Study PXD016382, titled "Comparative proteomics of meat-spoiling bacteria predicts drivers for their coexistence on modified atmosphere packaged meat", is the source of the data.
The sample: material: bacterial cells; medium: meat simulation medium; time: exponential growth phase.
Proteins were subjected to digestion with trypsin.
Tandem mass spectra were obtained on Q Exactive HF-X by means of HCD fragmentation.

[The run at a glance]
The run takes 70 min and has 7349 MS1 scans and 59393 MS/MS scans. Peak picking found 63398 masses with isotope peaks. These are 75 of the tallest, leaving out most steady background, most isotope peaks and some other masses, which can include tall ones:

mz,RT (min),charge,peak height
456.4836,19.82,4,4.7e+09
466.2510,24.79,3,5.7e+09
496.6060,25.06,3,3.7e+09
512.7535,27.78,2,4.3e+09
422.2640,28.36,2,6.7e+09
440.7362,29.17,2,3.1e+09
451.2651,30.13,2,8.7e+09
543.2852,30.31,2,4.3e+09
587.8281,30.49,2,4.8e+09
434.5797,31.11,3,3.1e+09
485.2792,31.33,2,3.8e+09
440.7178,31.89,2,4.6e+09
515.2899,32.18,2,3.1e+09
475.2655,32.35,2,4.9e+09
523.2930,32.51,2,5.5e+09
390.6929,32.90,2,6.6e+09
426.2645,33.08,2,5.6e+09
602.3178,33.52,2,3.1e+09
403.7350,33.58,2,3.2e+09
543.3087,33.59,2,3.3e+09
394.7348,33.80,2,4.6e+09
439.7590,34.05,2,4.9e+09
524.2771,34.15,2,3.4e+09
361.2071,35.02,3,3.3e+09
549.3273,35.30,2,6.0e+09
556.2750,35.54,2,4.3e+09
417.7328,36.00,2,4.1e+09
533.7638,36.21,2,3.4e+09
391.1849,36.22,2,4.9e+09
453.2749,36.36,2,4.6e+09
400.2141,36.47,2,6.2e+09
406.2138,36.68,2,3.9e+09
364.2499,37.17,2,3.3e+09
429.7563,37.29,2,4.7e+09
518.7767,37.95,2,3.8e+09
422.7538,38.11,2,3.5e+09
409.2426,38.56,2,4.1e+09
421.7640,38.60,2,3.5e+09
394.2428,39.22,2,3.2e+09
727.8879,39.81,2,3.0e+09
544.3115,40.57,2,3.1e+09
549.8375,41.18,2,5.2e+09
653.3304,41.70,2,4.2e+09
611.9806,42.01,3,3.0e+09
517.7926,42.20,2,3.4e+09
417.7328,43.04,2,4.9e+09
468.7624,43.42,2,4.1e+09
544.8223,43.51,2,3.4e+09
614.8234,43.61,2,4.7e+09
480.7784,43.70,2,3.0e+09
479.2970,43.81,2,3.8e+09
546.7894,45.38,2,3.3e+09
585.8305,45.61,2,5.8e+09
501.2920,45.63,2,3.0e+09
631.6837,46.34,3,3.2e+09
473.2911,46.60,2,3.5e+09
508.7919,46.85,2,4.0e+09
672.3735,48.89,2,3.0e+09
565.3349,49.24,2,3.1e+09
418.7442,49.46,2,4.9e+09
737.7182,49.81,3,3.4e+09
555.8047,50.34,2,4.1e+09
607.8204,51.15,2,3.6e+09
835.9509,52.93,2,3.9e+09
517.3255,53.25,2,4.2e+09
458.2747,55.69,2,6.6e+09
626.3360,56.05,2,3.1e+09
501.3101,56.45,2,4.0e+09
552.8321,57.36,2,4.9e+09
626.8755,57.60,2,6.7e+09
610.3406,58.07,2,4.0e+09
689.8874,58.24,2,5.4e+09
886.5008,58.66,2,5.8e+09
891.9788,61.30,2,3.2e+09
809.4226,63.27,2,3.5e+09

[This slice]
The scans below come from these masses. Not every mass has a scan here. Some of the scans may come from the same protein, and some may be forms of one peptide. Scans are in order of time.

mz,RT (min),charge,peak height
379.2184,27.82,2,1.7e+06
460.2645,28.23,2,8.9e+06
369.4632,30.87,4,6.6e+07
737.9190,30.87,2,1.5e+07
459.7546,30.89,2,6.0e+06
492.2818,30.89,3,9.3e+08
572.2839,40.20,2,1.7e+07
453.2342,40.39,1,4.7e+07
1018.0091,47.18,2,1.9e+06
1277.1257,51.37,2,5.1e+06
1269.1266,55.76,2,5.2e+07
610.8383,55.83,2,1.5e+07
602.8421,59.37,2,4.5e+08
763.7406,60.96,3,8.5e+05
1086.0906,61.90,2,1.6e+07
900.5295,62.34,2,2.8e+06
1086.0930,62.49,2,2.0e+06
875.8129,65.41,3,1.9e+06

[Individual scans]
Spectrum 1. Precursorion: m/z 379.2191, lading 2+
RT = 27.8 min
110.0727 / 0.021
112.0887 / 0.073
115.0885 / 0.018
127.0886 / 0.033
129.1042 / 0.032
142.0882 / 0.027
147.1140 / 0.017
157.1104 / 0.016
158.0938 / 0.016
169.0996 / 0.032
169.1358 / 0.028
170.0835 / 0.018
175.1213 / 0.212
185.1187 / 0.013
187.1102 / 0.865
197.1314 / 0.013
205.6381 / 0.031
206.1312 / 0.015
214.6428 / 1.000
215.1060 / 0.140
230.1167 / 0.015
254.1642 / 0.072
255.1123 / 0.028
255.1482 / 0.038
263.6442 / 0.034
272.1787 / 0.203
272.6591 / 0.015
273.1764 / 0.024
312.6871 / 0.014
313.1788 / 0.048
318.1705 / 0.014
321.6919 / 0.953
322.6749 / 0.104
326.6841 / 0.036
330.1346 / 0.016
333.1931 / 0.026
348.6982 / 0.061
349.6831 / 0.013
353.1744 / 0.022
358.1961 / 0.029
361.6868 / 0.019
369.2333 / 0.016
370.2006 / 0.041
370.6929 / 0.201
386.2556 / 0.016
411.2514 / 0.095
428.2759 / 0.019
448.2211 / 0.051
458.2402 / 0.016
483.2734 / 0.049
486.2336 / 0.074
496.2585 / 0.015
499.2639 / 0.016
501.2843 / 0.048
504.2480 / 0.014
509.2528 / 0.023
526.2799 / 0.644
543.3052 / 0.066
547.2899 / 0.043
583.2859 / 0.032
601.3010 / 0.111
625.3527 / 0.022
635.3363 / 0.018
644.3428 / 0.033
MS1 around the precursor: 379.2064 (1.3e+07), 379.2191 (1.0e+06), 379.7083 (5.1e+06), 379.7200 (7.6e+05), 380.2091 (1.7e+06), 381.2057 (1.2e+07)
Peak identities: 175.1213 [y1]; 333.1931 [y3]; 448.2211 [y4]; 547.2899 [y5]; 644.3428 [y6]; 322.6749 [y6++]; 157.1104 [y1-H2O]; 158.0938 [y1-NH3]; 112.0887 [R-NH3 immonium]
Ranked matches:
1. LPVDGTR (0.90)

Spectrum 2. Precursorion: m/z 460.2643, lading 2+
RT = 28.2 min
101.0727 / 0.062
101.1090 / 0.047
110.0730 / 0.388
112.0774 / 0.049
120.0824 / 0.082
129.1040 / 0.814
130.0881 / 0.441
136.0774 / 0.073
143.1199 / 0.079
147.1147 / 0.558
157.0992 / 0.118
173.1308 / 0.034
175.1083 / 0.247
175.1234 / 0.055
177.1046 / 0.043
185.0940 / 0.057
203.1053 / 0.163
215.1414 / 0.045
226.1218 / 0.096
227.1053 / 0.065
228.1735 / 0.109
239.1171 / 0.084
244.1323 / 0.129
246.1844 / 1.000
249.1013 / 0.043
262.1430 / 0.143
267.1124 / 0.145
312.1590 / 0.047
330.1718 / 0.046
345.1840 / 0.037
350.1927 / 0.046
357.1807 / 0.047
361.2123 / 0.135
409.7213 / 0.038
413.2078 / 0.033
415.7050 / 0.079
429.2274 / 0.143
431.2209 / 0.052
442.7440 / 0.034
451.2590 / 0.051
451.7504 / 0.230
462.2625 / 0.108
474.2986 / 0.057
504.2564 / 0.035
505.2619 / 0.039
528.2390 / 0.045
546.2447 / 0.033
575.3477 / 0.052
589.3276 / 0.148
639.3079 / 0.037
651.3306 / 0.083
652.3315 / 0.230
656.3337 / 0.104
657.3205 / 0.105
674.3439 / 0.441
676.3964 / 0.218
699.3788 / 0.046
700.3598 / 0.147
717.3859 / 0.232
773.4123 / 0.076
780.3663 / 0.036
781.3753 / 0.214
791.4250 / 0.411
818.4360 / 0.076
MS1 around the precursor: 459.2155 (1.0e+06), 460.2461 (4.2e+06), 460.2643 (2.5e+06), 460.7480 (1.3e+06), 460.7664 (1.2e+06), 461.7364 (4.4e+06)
Peak identities: 147.1147 [y1]; 246.1844 [y2]; 361.2123 [y3]; 462.2625 [y4]; 575.3477 [y5]; 676.3964 [y6]; 791.4250 [y7]; 244.1323 [b2]; 345.1840 [b3]; 674.3439 [b6]; 773.4123 [b7]; 129.1040 [y1-H2O]; 130.0881 [y1-NH3]; 228.1735 [y2-H2O]; 226.1218 [b2-H2O]; 227.1053 [b2-NH3]; 656.3337 [b6-H2O]; 657.3205 [b6-NH3]; 101.1090 [a1]; 451.2590 [prec-H2O++]; 451.7504 [prec-NH3++]; 215.1414 [internal-TI]; 312.1590 [internal-DTI-H2O]; 330.1718 [internal-DTI]; 431.2209 [internal-DTIT]
Ranked matches:
1. KDTITDVK (0.99)

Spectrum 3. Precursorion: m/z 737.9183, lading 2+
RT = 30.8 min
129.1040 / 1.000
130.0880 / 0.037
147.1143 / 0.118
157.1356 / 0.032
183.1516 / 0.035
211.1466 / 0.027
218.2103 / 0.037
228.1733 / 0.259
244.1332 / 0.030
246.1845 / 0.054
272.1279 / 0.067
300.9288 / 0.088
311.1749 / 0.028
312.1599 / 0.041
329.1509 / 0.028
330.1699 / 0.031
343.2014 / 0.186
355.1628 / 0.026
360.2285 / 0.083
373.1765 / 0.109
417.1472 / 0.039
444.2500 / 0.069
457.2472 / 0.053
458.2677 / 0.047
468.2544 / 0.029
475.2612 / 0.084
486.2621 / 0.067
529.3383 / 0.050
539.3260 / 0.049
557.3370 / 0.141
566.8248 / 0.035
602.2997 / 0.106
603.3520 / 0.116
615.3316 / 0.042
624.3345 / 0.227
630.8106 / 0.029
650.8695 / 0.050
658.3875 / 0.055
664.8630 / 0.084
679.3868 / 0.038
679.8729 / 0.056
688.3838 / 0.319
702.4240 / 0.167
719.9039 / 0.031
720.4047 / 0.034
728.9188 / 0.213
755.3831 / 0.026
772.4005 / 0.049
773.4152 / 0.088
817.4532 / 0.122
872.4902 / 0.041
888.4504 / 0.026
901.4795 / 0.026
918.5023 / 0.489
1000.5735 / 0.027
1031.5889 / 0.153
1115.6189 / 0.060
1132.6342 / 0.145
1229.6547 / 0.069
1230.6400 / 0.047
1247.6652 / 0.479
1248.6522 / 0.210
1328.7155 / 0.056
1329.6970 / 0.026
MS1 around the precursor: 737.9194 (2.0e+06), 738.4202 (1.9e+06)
Relative to scan 2, the neutral mass is about 555.31 Da heavier. The peaks in common include that scan's y1 and y2. Shifted by that mass: that scan's b6 to 1229.6547 (b11 here), b7 to 1328.7155 (b12 here).
Peak identities: 147.1143 [y1]; 246.1845 [y2]; 360.2285 [y3]; 475.2612 [y4]; 603.3520 [y5]; 702.4240 [y6]; 817.4532 [y7]; 918.5023 [y8]; 1031.5889 [y9]; 1132.6342 [y10]; 566.8248 [y10++]; 1247.6652 [y11]; 624.3345 [y11++]; 688.3838 [y12++]; 228.1733 [b2]; 343.2014 [b3]; 444.2500 [b4]; 557.3370 [b5]; 658.3875 [b6]; 773.4152 [b7]; 872.4902 [b8]; 1000.5735 [b9]; 1115.6189 [b10]; 1229.6547 [b11]; 615.3316 [b11++]; 1328.7155 [b12]; 664.8630 [b12++]; 129.1040 [y1-H2O]; 130.0880 [y1-NH3]; 457.2472 [y4-H2O]; 901.4795 [y8-NH3]; 1230.6400 [y11-NH3]; 679.3868 [y12-H2O++]; 679.8729 [y12-NH3++]; 211.1466 [b2-NH3]; 539.3260 [b5-H2O]; 529.3383 [a5]; 728.9188 [prec-H2O++]; 244.1332 [internal-KD]; 312.1599 [internal-DTI-H2O]; 329.1509 [internal-DNV]; 330.1699 [internal-DTI]; 458.2677 [internal-KDTI]
Ranked matches:
1. VKDTITDVKDNVK (0.99)

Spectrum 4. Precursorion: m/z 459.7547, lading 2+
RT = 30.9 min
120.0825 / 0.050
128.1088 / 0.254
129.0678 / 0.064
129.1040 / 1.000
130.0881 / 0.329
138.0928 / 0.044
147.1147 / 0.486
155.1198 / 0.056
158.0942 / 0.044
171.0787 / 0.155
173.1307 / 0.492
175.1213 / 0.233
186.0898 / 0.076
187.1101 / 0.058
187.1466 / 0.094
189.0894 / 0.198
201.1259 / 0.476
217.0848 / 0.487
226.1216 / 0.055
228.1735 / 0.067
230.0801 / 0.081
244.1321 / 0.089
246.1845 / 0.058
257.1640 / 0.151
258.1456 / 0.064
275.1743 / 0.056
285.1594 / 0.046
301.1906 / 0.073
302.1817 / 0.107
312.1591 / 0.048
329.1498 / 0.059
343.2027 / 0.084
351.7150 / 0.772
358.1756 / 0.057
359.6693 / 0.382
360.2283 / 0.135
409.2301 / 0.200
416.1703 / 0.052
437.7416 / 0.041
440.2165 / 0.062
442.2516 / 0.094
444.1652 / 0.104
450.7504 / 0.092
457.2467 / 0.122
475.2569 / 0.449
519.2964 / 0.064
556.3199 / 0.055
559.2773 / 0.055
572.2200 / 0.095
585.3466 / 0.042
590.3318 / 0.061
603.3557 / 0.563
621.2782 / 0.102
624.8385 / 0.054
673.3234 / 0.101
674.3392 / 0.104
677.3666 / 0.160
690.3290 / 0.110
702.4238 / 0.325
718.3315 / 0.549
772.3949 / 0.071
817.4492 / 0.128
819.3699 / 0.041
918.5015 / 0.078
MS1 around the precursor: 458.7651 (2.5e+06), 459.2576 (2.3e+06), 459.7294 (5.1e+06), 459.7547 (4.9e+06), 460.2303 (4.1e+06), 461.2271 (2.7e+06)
Compared with scan 3, the neutral mass is about 556.33 Da lighter. The two peak together, so the shorter may have broken off the longer in the ion source. Recurring here: that scan's y1, y2, y3, y4, y5, y6 and y7. Shifted by that mass: that scan's b7 to 217.0848 (b2 here), b11 to 673.3234 (b6 here), b12 to 772.3949 (b7 here).
Peak identities: 147.1147 [y1]; 246.1845 [y2]; 360.2283 [y3]; 475.2569 [y4]; 603.3557 [y5]; 302.1817 [y5++]; 702.4238 [y6]; 351.7150 [y6++]; 817.4492 [y7]; 409.2301 [y7++]; 217.0848 [b2]; 559.2773 [b5]; 673.3234 [b6]; 772.3949 [b7]; 129.1040 [y1-H2O]; 130.0881 [y1-NH3]; 228.1735 [y2-H2O]; 343.2027 [y3-NH3]; 457.2467 [y4-H2O]; 585.3466 [y5-H2O]; 189.0894 [a2]; 450.7504 [prec-H2O++]; 918.5015 [prec]; 230.0801 [internal-DN]; 244.1321 [internal-KD]; 329.1498 [internal-DNV]; 358.1756 [internal-KDN]
Ranked matches:
1. TDVKDNVK (0.99)

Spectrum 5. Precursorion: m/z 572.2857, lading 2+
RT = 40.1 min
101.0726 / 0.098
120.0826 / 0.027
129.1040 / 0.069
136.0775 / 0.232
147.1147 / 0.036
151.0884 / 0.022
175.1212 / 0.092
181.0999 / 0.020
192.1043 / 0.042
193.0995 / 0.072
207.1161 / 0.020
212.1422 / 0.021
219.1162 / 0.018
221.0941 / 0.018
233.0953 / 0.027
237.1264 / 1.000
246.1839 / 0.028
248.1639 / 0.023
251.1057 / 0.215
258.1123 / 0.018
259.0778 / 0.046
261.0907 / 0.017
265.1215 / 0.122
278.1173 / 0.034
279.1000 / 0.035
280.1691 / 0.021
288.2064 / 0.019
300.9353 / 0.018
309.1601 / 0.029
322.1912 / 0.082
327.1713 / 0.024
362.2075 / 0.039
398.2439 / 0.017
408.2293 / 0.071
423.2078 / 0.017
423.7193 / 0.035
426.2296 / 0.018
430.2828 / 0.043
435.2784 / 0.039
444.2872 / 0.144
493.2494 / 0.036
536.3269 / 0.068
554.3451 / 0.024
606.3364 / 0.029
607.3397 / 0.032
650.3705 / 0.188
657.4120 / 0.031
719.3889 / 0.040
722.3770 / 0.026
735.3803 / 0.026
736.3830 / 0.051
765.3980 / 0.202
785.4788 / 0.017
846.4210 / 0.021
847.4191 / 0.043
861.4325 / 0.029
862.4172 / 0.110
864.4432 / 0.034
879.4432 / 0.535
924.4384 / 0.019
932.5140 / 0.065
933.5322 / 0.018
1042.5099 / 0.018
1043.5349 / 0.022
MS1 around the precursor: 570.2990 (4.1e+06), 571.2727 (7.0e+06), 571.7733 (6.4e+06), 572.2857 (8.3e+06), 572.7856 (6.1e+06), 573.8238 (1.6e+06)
Peak identities: 175.1212 [y1]; 322.1912 [y2]; 435.2784 [y3]; 536.3269 [y4]; 650.3705 [y5]; 765.3980 [y6]; 879.4432 [y7]; 1042.5099 [y8]; 265.1215 [b2]; 861.4325 [y7-H2O]; 862.4172 [y7-NH3]; 237.1264 [a2]; 278.1173 [internal-YN]; 120.0826 [F immonium]; 136.0775 [Y immonium]
Ranked matches:
1. TYNN(deam)NTIFR (0.98)

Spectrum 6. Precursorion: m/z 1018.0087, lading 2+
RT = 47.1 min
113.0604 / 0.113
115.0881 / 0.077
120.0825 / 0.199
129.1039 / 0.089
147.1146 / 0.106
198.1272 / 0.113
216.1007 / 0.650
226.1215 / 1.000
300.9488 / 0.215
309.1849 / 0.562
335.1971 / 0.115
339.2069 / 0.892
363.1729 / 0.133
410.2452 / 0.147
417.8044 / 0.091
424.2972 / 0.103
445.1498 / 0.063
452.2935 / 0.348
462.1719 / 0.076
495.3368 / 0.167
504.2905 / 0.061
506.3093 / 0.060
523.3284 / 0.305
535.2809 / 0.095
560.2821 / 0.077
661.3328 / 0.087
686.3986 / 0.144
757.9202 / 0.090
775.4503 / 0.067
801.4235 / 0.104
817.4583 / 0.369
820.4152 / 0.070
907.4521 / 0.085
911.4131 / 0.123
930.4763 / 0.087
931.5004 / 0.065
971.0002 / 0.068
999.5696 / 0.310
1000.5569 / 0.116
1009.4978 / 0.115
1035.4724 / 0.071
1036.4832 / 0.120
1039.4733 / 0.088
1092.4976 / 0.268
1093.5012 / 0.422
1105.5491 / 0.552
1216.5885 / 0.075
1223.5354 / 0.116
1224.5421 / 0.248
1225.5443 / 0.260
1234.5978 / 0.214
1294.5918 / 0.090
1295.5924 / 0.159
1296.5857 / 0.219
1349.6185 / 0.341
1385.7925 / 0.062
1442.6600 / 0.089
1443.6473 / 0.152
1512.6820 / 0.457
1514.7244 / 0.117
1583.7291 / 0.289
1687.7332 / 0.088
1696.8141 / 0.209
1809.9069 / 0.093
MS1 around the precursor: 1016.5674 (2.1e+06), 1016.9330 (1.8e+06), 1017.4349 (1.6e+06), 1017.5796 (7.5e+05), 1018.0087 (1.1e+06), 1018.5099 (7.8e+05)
Peak identities: 147.1146 [y1]; 335.1971 [y3]; 535.2809 [y5]; 820.4152 [y8]; 907.4521 [y9]; 1105.5491 [y11]; 1234.5978 [y12]; 1349.6185 [y13]; 1512.6820 [y14]; 1583.7291 [y15]; 1696.8141 [y16]; 1809.9069 [y17]; 226.1215 [b2]; 339.2069 [b3]; 452.2935 [b4]; 523.3284 [b5]; 686.3986 [b6]; 801.4235 [b7]; 930.4763 [b8]; 129.1039 [y1-H2O]; 1216.5885 [y12-H2O]; 506.3093 [b5-NH3]; 198.1272 [a2]; 424.2972 [a4]; 495.3368 [a5]; 1009.4978 [prec-NH3++]
Ranked matches:
1. PQILAYDEPTSGLDEASTK (0.99)

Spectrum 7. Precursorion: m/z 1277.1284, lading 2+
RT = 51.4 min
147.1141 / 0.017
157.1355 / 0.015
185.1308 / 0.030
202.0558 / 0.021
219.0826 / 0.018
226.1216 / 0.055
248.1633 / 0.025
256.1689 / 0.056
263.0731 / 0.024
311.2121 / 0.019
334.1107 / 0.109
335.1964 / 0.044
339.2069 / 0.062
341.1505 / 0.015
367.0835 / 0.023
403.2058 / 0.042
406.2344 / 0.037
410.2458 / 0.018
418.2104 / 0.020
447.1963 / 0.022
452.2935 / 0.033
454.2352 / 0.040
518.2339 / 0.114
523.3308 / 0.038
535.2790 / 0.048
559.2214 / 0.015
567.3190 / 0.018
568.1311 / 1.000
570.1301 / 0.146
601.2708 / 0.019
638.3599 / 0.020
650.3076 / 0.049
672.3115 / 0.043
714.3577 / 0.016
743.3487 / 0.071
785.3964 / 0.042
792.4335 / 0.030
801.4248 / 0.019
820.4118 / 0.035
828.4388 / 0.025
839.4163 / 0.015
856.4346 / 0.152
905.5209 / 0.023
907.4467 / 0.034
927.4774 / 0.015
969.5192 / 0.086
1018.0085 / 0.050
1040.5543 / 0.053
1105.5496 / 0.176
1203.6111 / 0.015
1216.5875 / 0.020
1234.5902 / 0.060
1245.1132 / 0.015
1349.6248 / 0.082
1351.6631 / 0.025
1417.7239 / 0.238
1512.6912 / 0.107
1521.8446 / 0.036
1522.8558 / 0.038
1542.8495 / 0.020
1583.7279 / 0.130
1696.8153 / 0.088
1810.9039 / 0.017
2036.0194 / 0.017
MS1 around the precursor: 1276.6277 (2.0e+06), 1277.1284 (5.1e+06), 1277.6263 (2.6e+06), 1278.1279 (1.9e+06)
Peak identities: 147.1141 [y1]; 248.1633 [y2]; 335.1964 [y3]; 406.2344 [y4]; 535.2790 [y5]; 650.3076 [y6]; 820.4118 [y8]; 907.4467 [y9]; 1105.5496 [y11]; 1234.5902 [y12]; 1349.6248 [y13]; 1512.6912 [y14]; 1583.7279 [y15]; 1696.8153 [y16]; 1018.0085 [y19++]; 185.1308 [b2]; 256.1689 [b3]; 403.2058 [b4]; 518.2339 [b5]; 743.3487 [b7]; 856.4346 [b8]; 969.5192 [b9]; 1040.5543 [b10]; 1203.6111 [b11]; 1216.5875 [y12-H2O]; 339.2069 [b4-CH4SO]; 454.2352 [b5-CH4SO]; 792.4335 [b8-CH4SO]; 905.5209 [b9-CH4SO]; 157.1355 [a2]; 828.4388 [a8]; 219.0826 [internal-AM(ox)]; 226.1216 [internal-PQ]; 263.0731 [internal-M(ox)D]; 334.1107 [internal-AM(ox)D]; 341.1505 [internal-DPQ]; 447.1963 [internal-LAM(ox)D]; 452.2935 [internal-PQIL]; 523.3308 [internal-PQILA]
Ranked matches:
1. ALAM(ox)DPQILAYDEPTSGLDEASTK picked at isotope +1 (0.99)

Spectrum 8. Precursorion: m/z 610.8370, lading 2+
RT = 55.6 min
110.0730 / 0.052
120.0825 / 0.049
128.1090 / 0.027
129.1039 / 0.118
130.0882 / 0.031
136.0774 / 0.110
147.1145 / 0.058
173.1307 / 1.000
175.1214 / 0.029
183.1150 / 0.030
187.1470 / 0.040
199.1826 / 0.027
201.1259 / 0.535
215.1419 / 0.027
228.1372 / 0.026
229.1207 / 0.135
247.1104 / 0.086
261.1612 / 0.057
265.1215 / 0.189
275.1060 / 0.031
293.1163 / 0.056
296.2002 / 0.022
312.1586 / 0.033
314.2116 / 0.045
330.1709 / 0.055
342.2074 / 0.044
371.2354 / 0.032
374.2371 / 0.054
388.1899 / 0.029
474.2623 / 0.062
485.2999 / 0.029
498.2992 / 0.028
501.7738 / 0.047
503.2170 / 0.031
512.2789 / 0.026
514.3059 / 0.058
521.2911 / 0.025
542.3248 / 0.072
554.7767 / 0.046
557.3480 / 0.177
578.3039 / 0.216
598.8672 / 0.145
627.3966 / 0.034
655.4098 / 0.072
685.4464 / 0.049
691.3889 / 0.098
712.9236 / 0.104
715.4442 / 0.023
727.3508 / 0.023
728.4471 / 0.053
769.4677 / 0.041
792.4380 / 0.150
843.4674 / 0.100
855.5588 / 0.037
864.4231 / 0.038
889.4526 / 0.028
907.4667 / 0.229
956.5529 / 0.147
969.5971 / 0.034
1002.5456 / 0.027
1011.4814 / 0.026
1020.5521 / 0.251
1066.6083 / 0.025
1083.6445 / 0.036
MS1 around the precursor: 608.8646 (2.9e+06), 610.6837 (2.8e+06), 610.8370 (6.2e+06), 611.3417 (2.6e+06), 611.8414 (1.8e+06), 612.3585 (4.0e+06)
Peak identities: 147.1145 [y1]; 261.1612 [y2]; 578.3039 [y5]; 691.3889 [y6]; 792.4380 [y7]; 907.4667 [y8]; 1020.5521 [y9]; 201.1259 [b2]; 314.2116 [b3]; 129.1039 [y1-H2O]; 130.0882 [y1-NH3]; 514.3059 [y5-CH4SO]; 843.4674 [y8-CH4SO]; 889.4526 [y8-H2O]; 956.5529 [y9-CH4SO]; 1002.5456 [y9-H2O]; 501.7738 [y9-H2O++]; 183.1150 [b2-H2O]; 296.2002 [b3-H2O]; 512.2789 [b5-H2O]; 173.1307 [a2]; 187.1470 [internal-TL-CO]; 215.1419 [internal-TL]; 228.1372 [internal-LN]; 229.1207 [internal-LD]; 312.1586 [internal-LDT-H2O]; 330.1709 [internal-LDT]; 342.2074 [internal-ILD]
Ranked matches:
1. SILDTLGM(ox)LNK (0.99)

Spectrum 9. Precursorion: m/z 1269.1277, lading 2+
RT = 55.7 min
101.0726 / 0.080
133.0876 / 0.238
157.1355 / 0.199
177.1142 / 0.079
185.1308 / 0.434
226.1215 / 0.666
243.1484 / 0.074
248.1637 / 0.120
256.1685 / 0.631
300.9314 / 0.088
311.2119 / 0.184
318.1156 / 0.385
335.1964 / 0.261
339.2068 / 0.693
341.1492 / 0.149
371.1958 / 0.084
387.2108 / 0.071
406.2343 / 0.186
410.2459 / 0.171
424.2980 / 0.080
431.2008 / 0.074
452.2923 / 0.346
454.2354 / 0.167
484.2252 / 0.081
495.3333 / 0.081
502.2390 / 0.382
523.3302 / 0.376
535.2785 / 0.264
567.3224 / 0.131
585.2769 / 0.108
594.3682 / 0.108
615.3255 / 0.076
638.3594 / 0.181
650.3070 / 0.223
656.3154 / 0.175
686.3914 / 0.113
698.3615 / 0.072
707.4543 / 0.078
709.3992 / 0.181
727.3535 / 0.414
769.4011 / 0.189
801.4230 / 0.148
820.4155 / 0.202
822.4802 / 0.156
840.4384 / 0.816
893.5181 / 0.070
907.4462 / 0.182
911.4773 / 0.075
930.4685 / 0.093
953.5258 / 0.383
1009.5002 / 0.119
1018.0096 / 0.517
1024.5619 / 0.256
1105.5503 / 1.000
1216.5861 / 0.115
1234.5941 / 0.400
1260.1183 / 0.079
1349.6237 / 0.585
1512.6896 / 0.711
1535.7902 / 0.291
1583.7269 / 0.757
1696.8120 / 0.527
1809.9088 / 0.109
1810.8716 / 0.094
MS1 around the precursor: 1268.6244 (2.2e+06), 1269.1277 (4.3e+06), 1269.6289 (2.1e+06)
Peak identities: 248.1637 [y2]; 335.1964 [y3]; 406.2343 [y4]; 535.2785 [y5]; 650.3070 [y6]; 820.4155 [y8]; 907.4462 [y9]; 1105.5503 [y11]; 1234.5941 [y12]; 1349.6237 [y13]; 1512.6896 [y14]; 1583.7269 [y15]; 1696.8120 [y16]; 1809.9088 [y17]; 1018.0096 [y19++]; 185.1308 [b2]; 256.1685 [b3]; 387.2108 [b4]; 502.2390 [b5]; 727.3535 [b7]; 840.4384 [b8]; 953.5258 [b9]; 1024.5619 [b10]; 1216.5861 [y12-H2O]; 1009.5002 [y19-NH3++]; 484.2252 [b5-H2O]; 157.1355 [a2]; 1260.1183 [prec-NH3++]; 226.1215 [internal-PQ]; 318.1156 [internal-AMD]; 339.2068 [internal-PQI]; 341.1492 [internal-DPQ]; 431.2008 [internal-LAMD]; 452.2923 [internal-PQIL]; 454.2354 [internal-DPQI]; 523.3302 [internal-PQILA]; 686.3914 [internal-PQILAY]; 101.0726 [Q immonium]
Ranked matches:
1. ALAMDPQILAYDEPTSGLDEASTK picked at isotope +1 (0.99)

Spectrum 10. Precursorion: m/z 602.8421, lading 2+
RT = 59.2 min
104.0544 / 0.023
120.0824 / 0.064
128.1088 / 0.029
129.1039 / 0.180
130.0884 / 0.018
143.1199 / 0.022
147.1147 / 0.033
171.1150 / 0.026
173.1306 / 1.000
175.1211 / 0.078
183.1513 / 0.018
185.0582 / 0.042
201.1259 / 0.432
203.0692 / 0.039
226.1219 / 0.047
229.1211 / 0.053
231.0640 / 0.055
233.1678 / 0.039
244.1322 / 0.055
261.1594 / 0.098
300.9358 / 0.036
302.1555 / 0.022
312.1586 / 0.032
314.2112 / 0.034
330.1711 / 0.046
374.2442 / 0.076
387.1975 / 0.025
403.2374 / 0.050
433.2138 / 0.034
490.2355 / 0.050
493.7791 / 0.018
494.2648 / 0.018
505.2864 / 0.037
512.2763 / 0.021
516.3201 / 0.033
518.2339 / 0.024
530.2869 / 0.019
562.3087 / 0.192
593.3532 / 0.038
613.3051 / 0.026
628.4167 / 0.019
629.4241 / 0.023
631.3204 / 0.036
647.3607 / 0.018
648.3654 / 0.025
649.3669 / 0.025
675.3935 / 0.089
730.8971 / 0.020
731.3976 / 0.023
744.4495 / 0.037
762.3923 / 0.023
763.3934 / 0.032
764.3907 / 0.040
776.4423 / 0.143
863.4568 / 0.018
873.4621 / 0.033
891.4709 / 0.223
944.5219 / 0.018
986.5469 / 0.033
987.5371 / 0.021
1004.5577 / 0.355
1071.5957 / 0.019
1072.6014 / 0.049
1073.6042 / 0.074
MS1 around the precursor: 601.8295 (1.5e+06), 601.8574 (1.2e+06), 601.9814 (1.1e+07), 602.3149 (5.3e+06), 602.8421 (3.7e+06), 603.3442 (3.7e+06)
Against scan 8, the neutral mass is about 15.99 Da lighter. Recurring here: scan 8's b2, b3, y1 and y2. Moved by the same mass: scan 8's y5 to 562.3087, y6 to 675.3935, y7 to 776.4423, y8 to 891.4709, y9 to 1004.5577.
Peak identities: 147.1147 [y1]; 261.1594 [y2]; 374.2442 [y3]; 505.2864 [y4]; 562.3087 [y5]; 675.3935 [y6]; 776.4423 [y7]; 891.4709 [y8]; 1004.5577 [y9]; 201.1259 [b2]; 314.2112 [b3]; 530.2869 [b5]; 944.5219 [b9]; 129.1039 [y1-H2O]; 130.0884 [y1-NH3]; 244.1322 [y2-NH3]; 873.4621 [y8-H2O]; 986.5469 [y9-H2O]; 987.5371 [y9-NH3]; 493.7791 [y9-H2O++]; 494.2648 [y9-NH3++]; 512.2763 [b5-H2O]; 173.1306 [a2]; 143.1199 [internal-LG-CO]; 171.1150 [internal-LG]; 229.1211 [internal-LD]; 302.1555 [internal-LGM]; 312.1586 [internal-LDT-H2O]; 330.1711 [internal-LDT]; 104.0544 [M immonium]
Ranked matches:
1. SILDTLGMLNK (0.99)
Probably mixed in: DDLGSDKPIVDMILDR, charge 3, m/z 601.31; its peaks: 175.1211 [y1]; 231.0640 [b2]; 403.2374 [y3]; 516.3201 [y4]; 647.3607 [y5]; 762.3923 [y6]; 1071.5957 [y9]

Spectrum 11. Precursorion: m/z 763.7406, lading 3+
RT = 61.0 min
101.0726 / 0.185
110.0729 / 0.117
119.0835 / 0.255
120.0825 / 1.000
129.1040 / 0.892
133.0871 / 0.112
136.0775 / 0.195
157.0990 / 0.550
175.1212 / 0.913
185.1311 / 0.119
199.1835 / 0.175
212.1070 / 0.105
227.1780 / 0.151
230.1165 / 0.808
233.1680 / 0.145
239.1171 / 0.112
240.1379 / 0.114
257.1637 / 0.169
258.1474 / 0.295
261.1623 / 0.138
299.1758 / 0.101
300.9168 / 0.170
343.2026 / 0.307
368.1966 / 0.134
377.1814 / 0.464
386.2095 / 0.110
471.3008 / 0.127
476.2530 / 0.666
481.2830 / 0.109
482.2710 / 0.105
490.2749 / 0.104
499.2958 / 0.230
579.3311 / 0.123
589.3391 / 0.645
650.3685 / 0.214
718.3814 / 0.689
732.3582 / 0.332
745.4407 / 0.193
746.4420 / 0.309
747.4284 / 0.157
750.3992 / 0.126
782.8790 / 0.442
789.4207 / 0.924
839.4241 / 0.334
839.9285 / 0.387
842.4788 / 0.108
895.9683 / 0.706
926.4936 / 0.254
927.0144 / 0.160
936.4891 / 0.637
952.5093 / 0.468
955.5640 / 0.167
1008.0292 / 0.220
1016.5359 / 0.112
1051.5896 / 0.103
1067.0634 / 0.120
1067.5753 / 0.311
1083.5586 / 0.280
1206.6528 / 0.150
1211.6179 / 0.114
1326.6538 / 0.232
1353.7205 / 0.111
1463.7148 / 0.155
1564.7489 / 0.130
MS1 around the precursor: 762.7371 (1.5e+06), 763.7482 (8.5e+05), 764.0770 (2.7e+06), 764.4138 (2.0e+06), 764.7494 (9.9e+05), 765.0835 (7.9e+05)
Peak identities: 175.1212 [y1]; 377.1814 [y3]; 476.2530 [y4]; 589.3391 [y5]; 718.3814 [y6]; 789.4207 [y7]; 936.4891 [y8]; 1083.5586 [y9]; 1211.6179 [y10]; 1326.6538 [y11]; 1463.7148 [y12]; 732.3582 [y12++]; 1564.7489 [y13]; 782.8790 [y13++]; 839.4241 [y14++]; 895.9683 [y15++]; 952.5093 [y16++]; 1016.5359 [y17++]; 1067.0634 [y18++]; 157.0990 [b2]; 258.1474 [b3]; 386.2095 [b4]; 499.2958 [b5]; 1206.6528 [b11]; 1353.7205 [b12]; 230.1165 [y4-NH3++]; 1008.0292 [y17-NH3++]; 240.1379 [b3-H2O]; 368.1966 [b4-H2O]; 481.2830 [b5-H2O]; 482.2710 [b5-NH3]; 129.1040 [a2]; 471.3008 [a5]; 199.1835 [internal-LI-CO]; 227.1780 [internal-LI]; 239.1171 [internal-TH]; 343.2026 [internal-TQL]; 101.0726 [Q immonium]; 110.0729 [H immonium]; 120.0825 [F immonium]; 839.9285 [y14++ isotope]
Ranked matches:
1. GVTQLIITHDQFFAEIVSDR (0.99)

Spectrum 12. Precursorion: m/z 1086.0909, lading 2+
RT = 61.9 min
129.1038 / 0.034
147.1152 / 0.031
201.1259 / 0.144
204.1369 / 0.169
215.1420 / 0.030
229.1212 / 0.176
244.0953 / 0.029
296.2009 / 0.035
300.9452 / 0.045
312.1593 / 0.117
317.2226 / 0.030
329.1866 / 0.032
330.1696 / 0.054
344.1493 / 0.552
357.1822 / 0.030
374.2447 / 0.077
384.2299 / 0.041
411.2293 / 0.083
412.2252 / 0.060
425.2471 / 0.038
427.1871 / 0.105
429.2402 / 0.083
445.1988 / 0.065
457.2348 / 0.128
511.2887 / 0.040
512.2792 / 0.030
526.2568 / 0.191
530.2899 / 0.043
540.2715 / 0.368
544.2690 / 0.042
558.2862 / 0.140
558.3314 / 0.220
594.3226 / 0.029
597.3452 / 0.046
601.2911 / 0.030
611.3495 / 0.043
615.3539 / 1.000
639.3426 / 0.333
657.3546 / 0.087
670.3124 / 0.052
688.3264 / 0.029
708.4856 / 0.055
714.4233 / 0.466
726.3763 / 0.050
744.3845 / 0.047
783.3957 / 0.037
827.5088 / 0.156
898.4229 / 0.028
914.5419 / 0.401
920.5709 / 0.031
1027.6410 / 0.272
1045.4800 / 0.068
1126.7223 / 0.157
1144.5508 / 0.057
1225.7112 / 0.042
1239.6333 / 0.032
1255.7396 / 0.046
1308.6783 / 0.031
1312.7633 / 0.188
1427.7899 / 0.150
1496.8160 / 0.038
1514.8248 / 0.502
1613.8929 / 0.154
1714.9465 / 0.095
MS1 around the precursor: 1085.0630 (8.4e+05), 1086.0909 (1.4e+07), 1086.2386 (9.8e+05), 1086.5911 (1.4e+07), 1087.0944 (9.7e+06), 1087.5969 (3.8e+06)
Peak identities: 147.1152 [y1]; 204.1369 [y2]; 317.2226 [y3]; 374.2447 [y4]; 558.3314 [y6]; 615.3539 [y7]; 714.4233 [y8]; 827.5088 [y9]; 914.5419 [y10]; 1255.7396 [y13]; 1312.7633 [y14]; 1427.7899 [y15]; 1514.8248 [y16]; 1613.8929 [y17]; 1714.9465 [y18]; 229.1212 [b2]; 344.1493 [b3]; 457.2348 [b4]; 558.2862 [b5]; 657.3546 [b6]; 744.3845 [b7]; 1045.4800 [b10]; 1144.5508 [b11]; 129.1038 [y1-H2O]; 597.3452 [y7-H2O]; 1496.8160 [y16-H2O]; 540.2715 [b5-H2O]; 639.3426 [b6-H2O]; 726.3763 [b7-H2O]; 898.4229 [b9-H2O]; 1239.6333 [b12-H2O]; 201.1259 [a2]; 429.2402 [a4]; 530.2899 [a5]; 215.1420 [internal-LT]; 312.1593 [internal-DLT-H2O]; 330.1696 [internal-DLT]; 412.2252 [internal-PSGIG]
Ranked matches:
1. DLDLTVSDGEVLSIVGPSGIGK (0.99)

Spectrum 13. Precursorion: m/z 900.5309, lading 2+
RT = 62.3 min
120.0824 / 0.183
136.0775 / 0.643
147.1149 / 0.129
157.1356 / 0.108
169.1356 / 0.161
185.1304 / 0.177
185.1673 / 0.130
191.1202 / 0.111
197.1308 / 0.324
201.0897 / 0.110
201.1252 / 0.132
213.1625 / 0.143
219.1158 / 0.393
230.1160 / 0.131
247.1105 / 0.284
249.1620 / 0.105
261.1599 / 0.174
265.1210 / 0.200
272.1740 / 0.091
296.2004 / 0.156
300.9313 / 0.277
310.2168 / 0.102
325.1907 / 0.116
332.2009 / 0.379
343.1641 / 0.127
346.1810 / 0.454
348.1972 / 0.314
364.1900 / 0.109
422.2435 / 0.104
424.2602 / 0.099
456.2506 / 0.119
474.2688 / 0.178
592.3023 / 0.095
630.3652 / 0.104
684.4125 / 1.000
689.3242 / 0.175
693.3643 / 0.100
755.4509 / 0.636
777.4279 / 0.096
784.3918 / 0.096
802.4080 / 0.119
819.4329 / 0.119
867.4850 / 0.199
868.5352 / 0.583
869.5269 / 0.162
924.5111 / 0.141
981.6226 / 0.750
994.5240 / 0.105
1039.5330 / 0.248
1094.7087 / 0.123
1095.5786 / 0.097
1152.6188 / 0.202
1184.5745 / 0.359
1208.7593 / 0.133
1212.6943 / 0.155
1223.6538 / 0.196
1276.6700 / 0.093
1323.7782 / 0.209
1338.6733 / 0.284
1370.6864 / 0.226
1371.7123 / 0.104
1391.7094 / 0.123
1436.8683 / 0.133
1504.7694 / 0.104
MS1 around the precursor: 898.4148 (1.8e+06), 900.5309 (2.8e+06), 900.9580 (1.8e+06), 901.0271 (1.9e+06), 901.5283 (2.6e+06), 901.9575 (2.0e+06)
Peak identities: 147.1149 [y1]; 261.1599 [y2]; 474.2688 [y4]; 684.4125 [y6]; 755.4509 [y7]; 868.5352 [y8]; 981.6226 [y9]; 1094.7087 [y10]; 1208.7593 [y11]; 1323.7782 [y12]; 1436.8683 [y13]; 265.1210 [b2]; 364.1900 [b3]; 592.3023 [b5]; 819.4329 [b7]; 247.1105 [b2-H2O]; 346.1810 [b3-H2O]; 689.3242 [b6-NH3]; 802.4080 [b7-NH3]; 157.1356 [internal-LA-CO]; 185.1304 [internal-LA]; 185.1673 [internal-VL-CO]; 201.1252 [internal-TV]; 213.1625 [internal-VL]; 325.1907 [internal-PIN]; 343.1641 [internal-LDN]; 424.2602 [internal-PINV]; 456.2506 [internal-LDNI]; 136.0775 [Y immonium]
Ranked matches:
1. YTVLDNIILAPINVNK (0.99)

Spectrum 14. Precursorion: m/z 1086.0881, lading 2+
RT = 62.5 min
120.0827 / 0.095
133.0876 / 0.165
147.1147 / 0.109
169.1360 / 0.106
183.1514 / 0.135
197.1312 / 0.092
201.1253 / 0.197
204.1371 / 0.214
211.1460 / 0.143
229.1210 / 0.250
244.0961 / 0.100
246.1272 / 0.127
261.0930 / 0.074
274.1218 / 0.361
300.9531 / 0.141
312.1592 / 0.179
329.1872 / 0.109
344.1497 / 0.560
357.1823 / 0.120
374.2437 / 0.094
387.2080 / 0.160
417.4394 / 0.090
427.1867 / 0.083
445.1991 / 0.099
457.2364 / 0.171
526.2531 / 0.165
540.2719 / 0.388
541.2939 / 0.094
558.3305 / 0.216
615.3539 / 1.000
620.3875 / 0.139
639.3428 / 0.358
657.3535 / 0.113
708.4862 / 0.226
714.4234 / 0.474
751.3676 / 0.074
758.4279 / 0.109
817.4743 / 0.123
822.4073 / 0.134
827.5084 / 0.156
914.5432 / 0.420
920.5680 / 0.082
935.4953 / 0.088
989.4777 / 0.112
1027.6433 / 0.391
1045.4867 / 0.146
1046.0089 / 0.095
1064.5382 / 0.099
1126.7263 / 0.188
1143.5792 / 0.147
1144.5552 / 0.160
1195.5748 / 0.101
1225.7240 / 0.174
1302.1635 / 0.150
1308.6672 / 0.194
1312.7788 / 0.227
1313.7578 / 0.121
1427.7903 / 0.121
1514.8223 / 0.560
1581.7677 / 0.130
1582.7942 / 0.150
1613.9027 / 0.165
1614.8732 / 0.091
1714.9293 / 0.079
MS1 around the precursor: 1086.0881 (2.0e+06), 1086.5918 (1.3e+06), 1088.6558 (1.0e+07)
Same precursor as scan 12. Shared peaks include that scan's y7, y8, y9, y10, y15, y16, y17 and y18.
Peak identities: 147.1147 [y1]; 204.1371 [y2]; 374.2437 [y4]; 558.3305 [y6]; 615.3539 [y7]; 714.4234 [y8]; 827.5084 [y9]; 914.5432 [y10]; 1427.7903 [y15]; 1514.8223 [y16]; 1613.9027 [y17]; 1714.9293 [y18]; 229.1210 [b2]; 344.1497 [b3]; 457.2364 [b4]; 657.3535 [b6]; 1045.4867 [b10]; 1144.5552 [b11]; 540.2719 [b5-H2O]; 639.3428 [b6-H2O]; 201.1253 [a2]
Ranked matches:
1. DLDLTVSDGEVLSIVGPSGIGK (0.99)

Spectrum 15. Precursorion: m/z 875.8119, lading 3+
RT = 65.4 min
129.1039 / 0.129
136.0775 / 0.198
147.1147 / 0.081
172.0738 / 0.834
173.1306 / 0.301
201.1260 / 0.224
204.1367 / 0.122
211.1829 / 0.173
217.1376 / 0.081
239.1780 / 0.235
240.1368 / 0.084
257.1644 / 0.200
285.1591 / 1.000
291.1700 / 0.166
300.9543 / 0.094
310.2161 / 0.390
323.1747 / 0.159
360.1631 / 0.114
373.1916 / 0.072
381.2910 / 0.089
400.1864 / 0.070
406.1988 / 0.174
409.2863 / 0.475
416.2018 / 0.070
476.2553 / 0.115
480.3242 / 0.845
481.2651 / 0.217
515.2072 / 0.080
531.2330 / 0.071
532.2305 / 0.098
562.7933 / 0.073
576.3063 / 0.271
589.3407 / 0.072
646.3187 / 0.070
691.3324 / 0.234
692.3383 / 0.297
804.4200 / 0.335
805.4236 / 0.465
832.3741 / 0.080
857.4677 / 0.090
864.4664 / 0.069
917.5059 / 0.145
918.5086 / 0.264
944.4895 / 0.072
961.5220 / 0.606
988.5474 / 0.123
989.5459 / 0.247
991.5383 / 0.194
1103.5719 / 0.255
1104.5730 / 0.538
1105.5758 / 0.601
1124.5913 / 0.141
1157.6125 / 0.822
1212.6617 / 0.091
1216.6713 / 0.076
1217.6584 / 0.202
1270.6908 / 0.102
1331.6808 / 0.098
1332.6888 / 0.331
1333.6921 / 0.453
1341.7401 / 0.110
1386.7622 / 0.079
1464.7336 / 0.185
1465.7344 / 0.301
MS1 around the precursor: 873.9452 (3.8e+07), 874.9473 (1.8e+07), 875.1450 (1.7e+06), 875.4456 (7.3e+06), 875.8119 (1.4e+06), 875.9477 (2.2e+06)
Peak identities: 147.1147 [y1]; 476.2553 [y5]; 589.3407 [y6]; 864.4664 [y8]; 961.5220 [y9]; 481.2651 [y9++]; 1124.5913 [y10]; 562.7933 [y10++]; 201.1260 [b2]; 1386.7622 [b13]; 129.1039 [y1-H2O]; 257.1644 [y2-H2O]; 944.4895 [y9-NH3]; 173.1306 [a2]; 136.0775 [Y immonium]
Ranked matches:
1. SILDTLGMLNKAELYPFQLSGGQK picked at isotope +2 (0.90)

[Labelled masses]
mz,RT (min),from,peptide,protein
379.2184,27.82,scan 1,LPVDGTR,Amino acid ABC transporter ATP-binding protein (A0AB35FYW8)
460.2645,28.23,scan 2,KDTITDVK,CsbD family protein (A0A9Q3XVX8)
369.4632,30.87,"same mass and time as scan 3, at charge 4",VKDTITDVKDNVK,CsbD family protein (A0A9Q3XVX8)
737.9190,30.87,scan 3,VKDTITDVKDNVK,CsbD family protein (A0A9Q3XVX8)
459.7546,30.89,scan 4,TDVKDNVK,CsbD family protein (A0A9Q3XVX8)
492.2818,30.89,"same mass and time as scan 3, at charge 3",VKDTITDVKDNVK,CsbD family protein (A0A9Q3XVX8)
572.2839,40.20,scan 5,TYNN(deam)NTIFR,Amino acid ABC transporter ATP-binding protein (A0AB35FYW8)
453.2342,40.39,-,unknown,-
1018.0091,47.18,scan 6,PQILAYDEPTSGLDEASTK,Amino acid ABC transporter ATP-binding protein (A0AB35FYW8)
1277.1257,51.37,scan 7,ALAM(ox)DPQILAYDEPTSGLDEASTK picked at isotope +1,Amino acid ABC transporter ATP-binding protein (A0AB35FYW8)
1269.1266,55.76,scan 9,ALAMDPQILAYDEPTSGLDEASTK picked at isotope +1,Amino acid ABC transporter ATP-binding protein (A0AB35FYW8)
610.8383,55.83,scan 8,SILDTLGM(ox)LNK,Amino acid ABC transporter ATP-binding protein (A0AB35FYW8)
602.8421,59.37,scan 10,SILDTLGMLNK,Amino acid ABC transporter ATP-binding protein (A0AB35FYW8)
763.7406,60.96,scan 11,GVTQLIITHDQFFAEIVSDR,Amino acid ABC transporter ATP-binding protein (A0AB35FYW8)
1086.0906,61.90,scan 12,DLDLTVSDGEVLSIVGPSGIGK,Amino acid ABC transporter ATP-binding protein (A0AB35FYW8)
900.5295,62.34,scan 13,YTVLDNIILAPINVNK,a variant or close relative of Amino acid ABC transporter ATP-binding protein (A0AB35FYW8)
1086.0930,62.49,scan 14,DLDLTVSDGEVLSIVGPSGIGK,Amino acid ABC transporter ATP-binding protein (A0AB35FYW8)
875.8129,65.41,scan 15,SILDTLGMLNKAELYPFQLSGGQK picked at isotope +2,Amino acid ABC transporter ATP-binding protein (A0AB35FYW8)

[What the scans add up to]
- Scans 1, 5, 6, 7, 8, 9, 10, 11, 12, 13, 14 and 15: 9 peptides of Amino acid ABC transporter ATP-binding protein (KII88_03190, A0AB35FYW8) or of its close relatives.
- Scans 2, 3 and 4: 3 peptides of CsbD family protein (C122C_0594, A0A9Q3XVX8). These scans cover residues 44-56 of its 68 residues.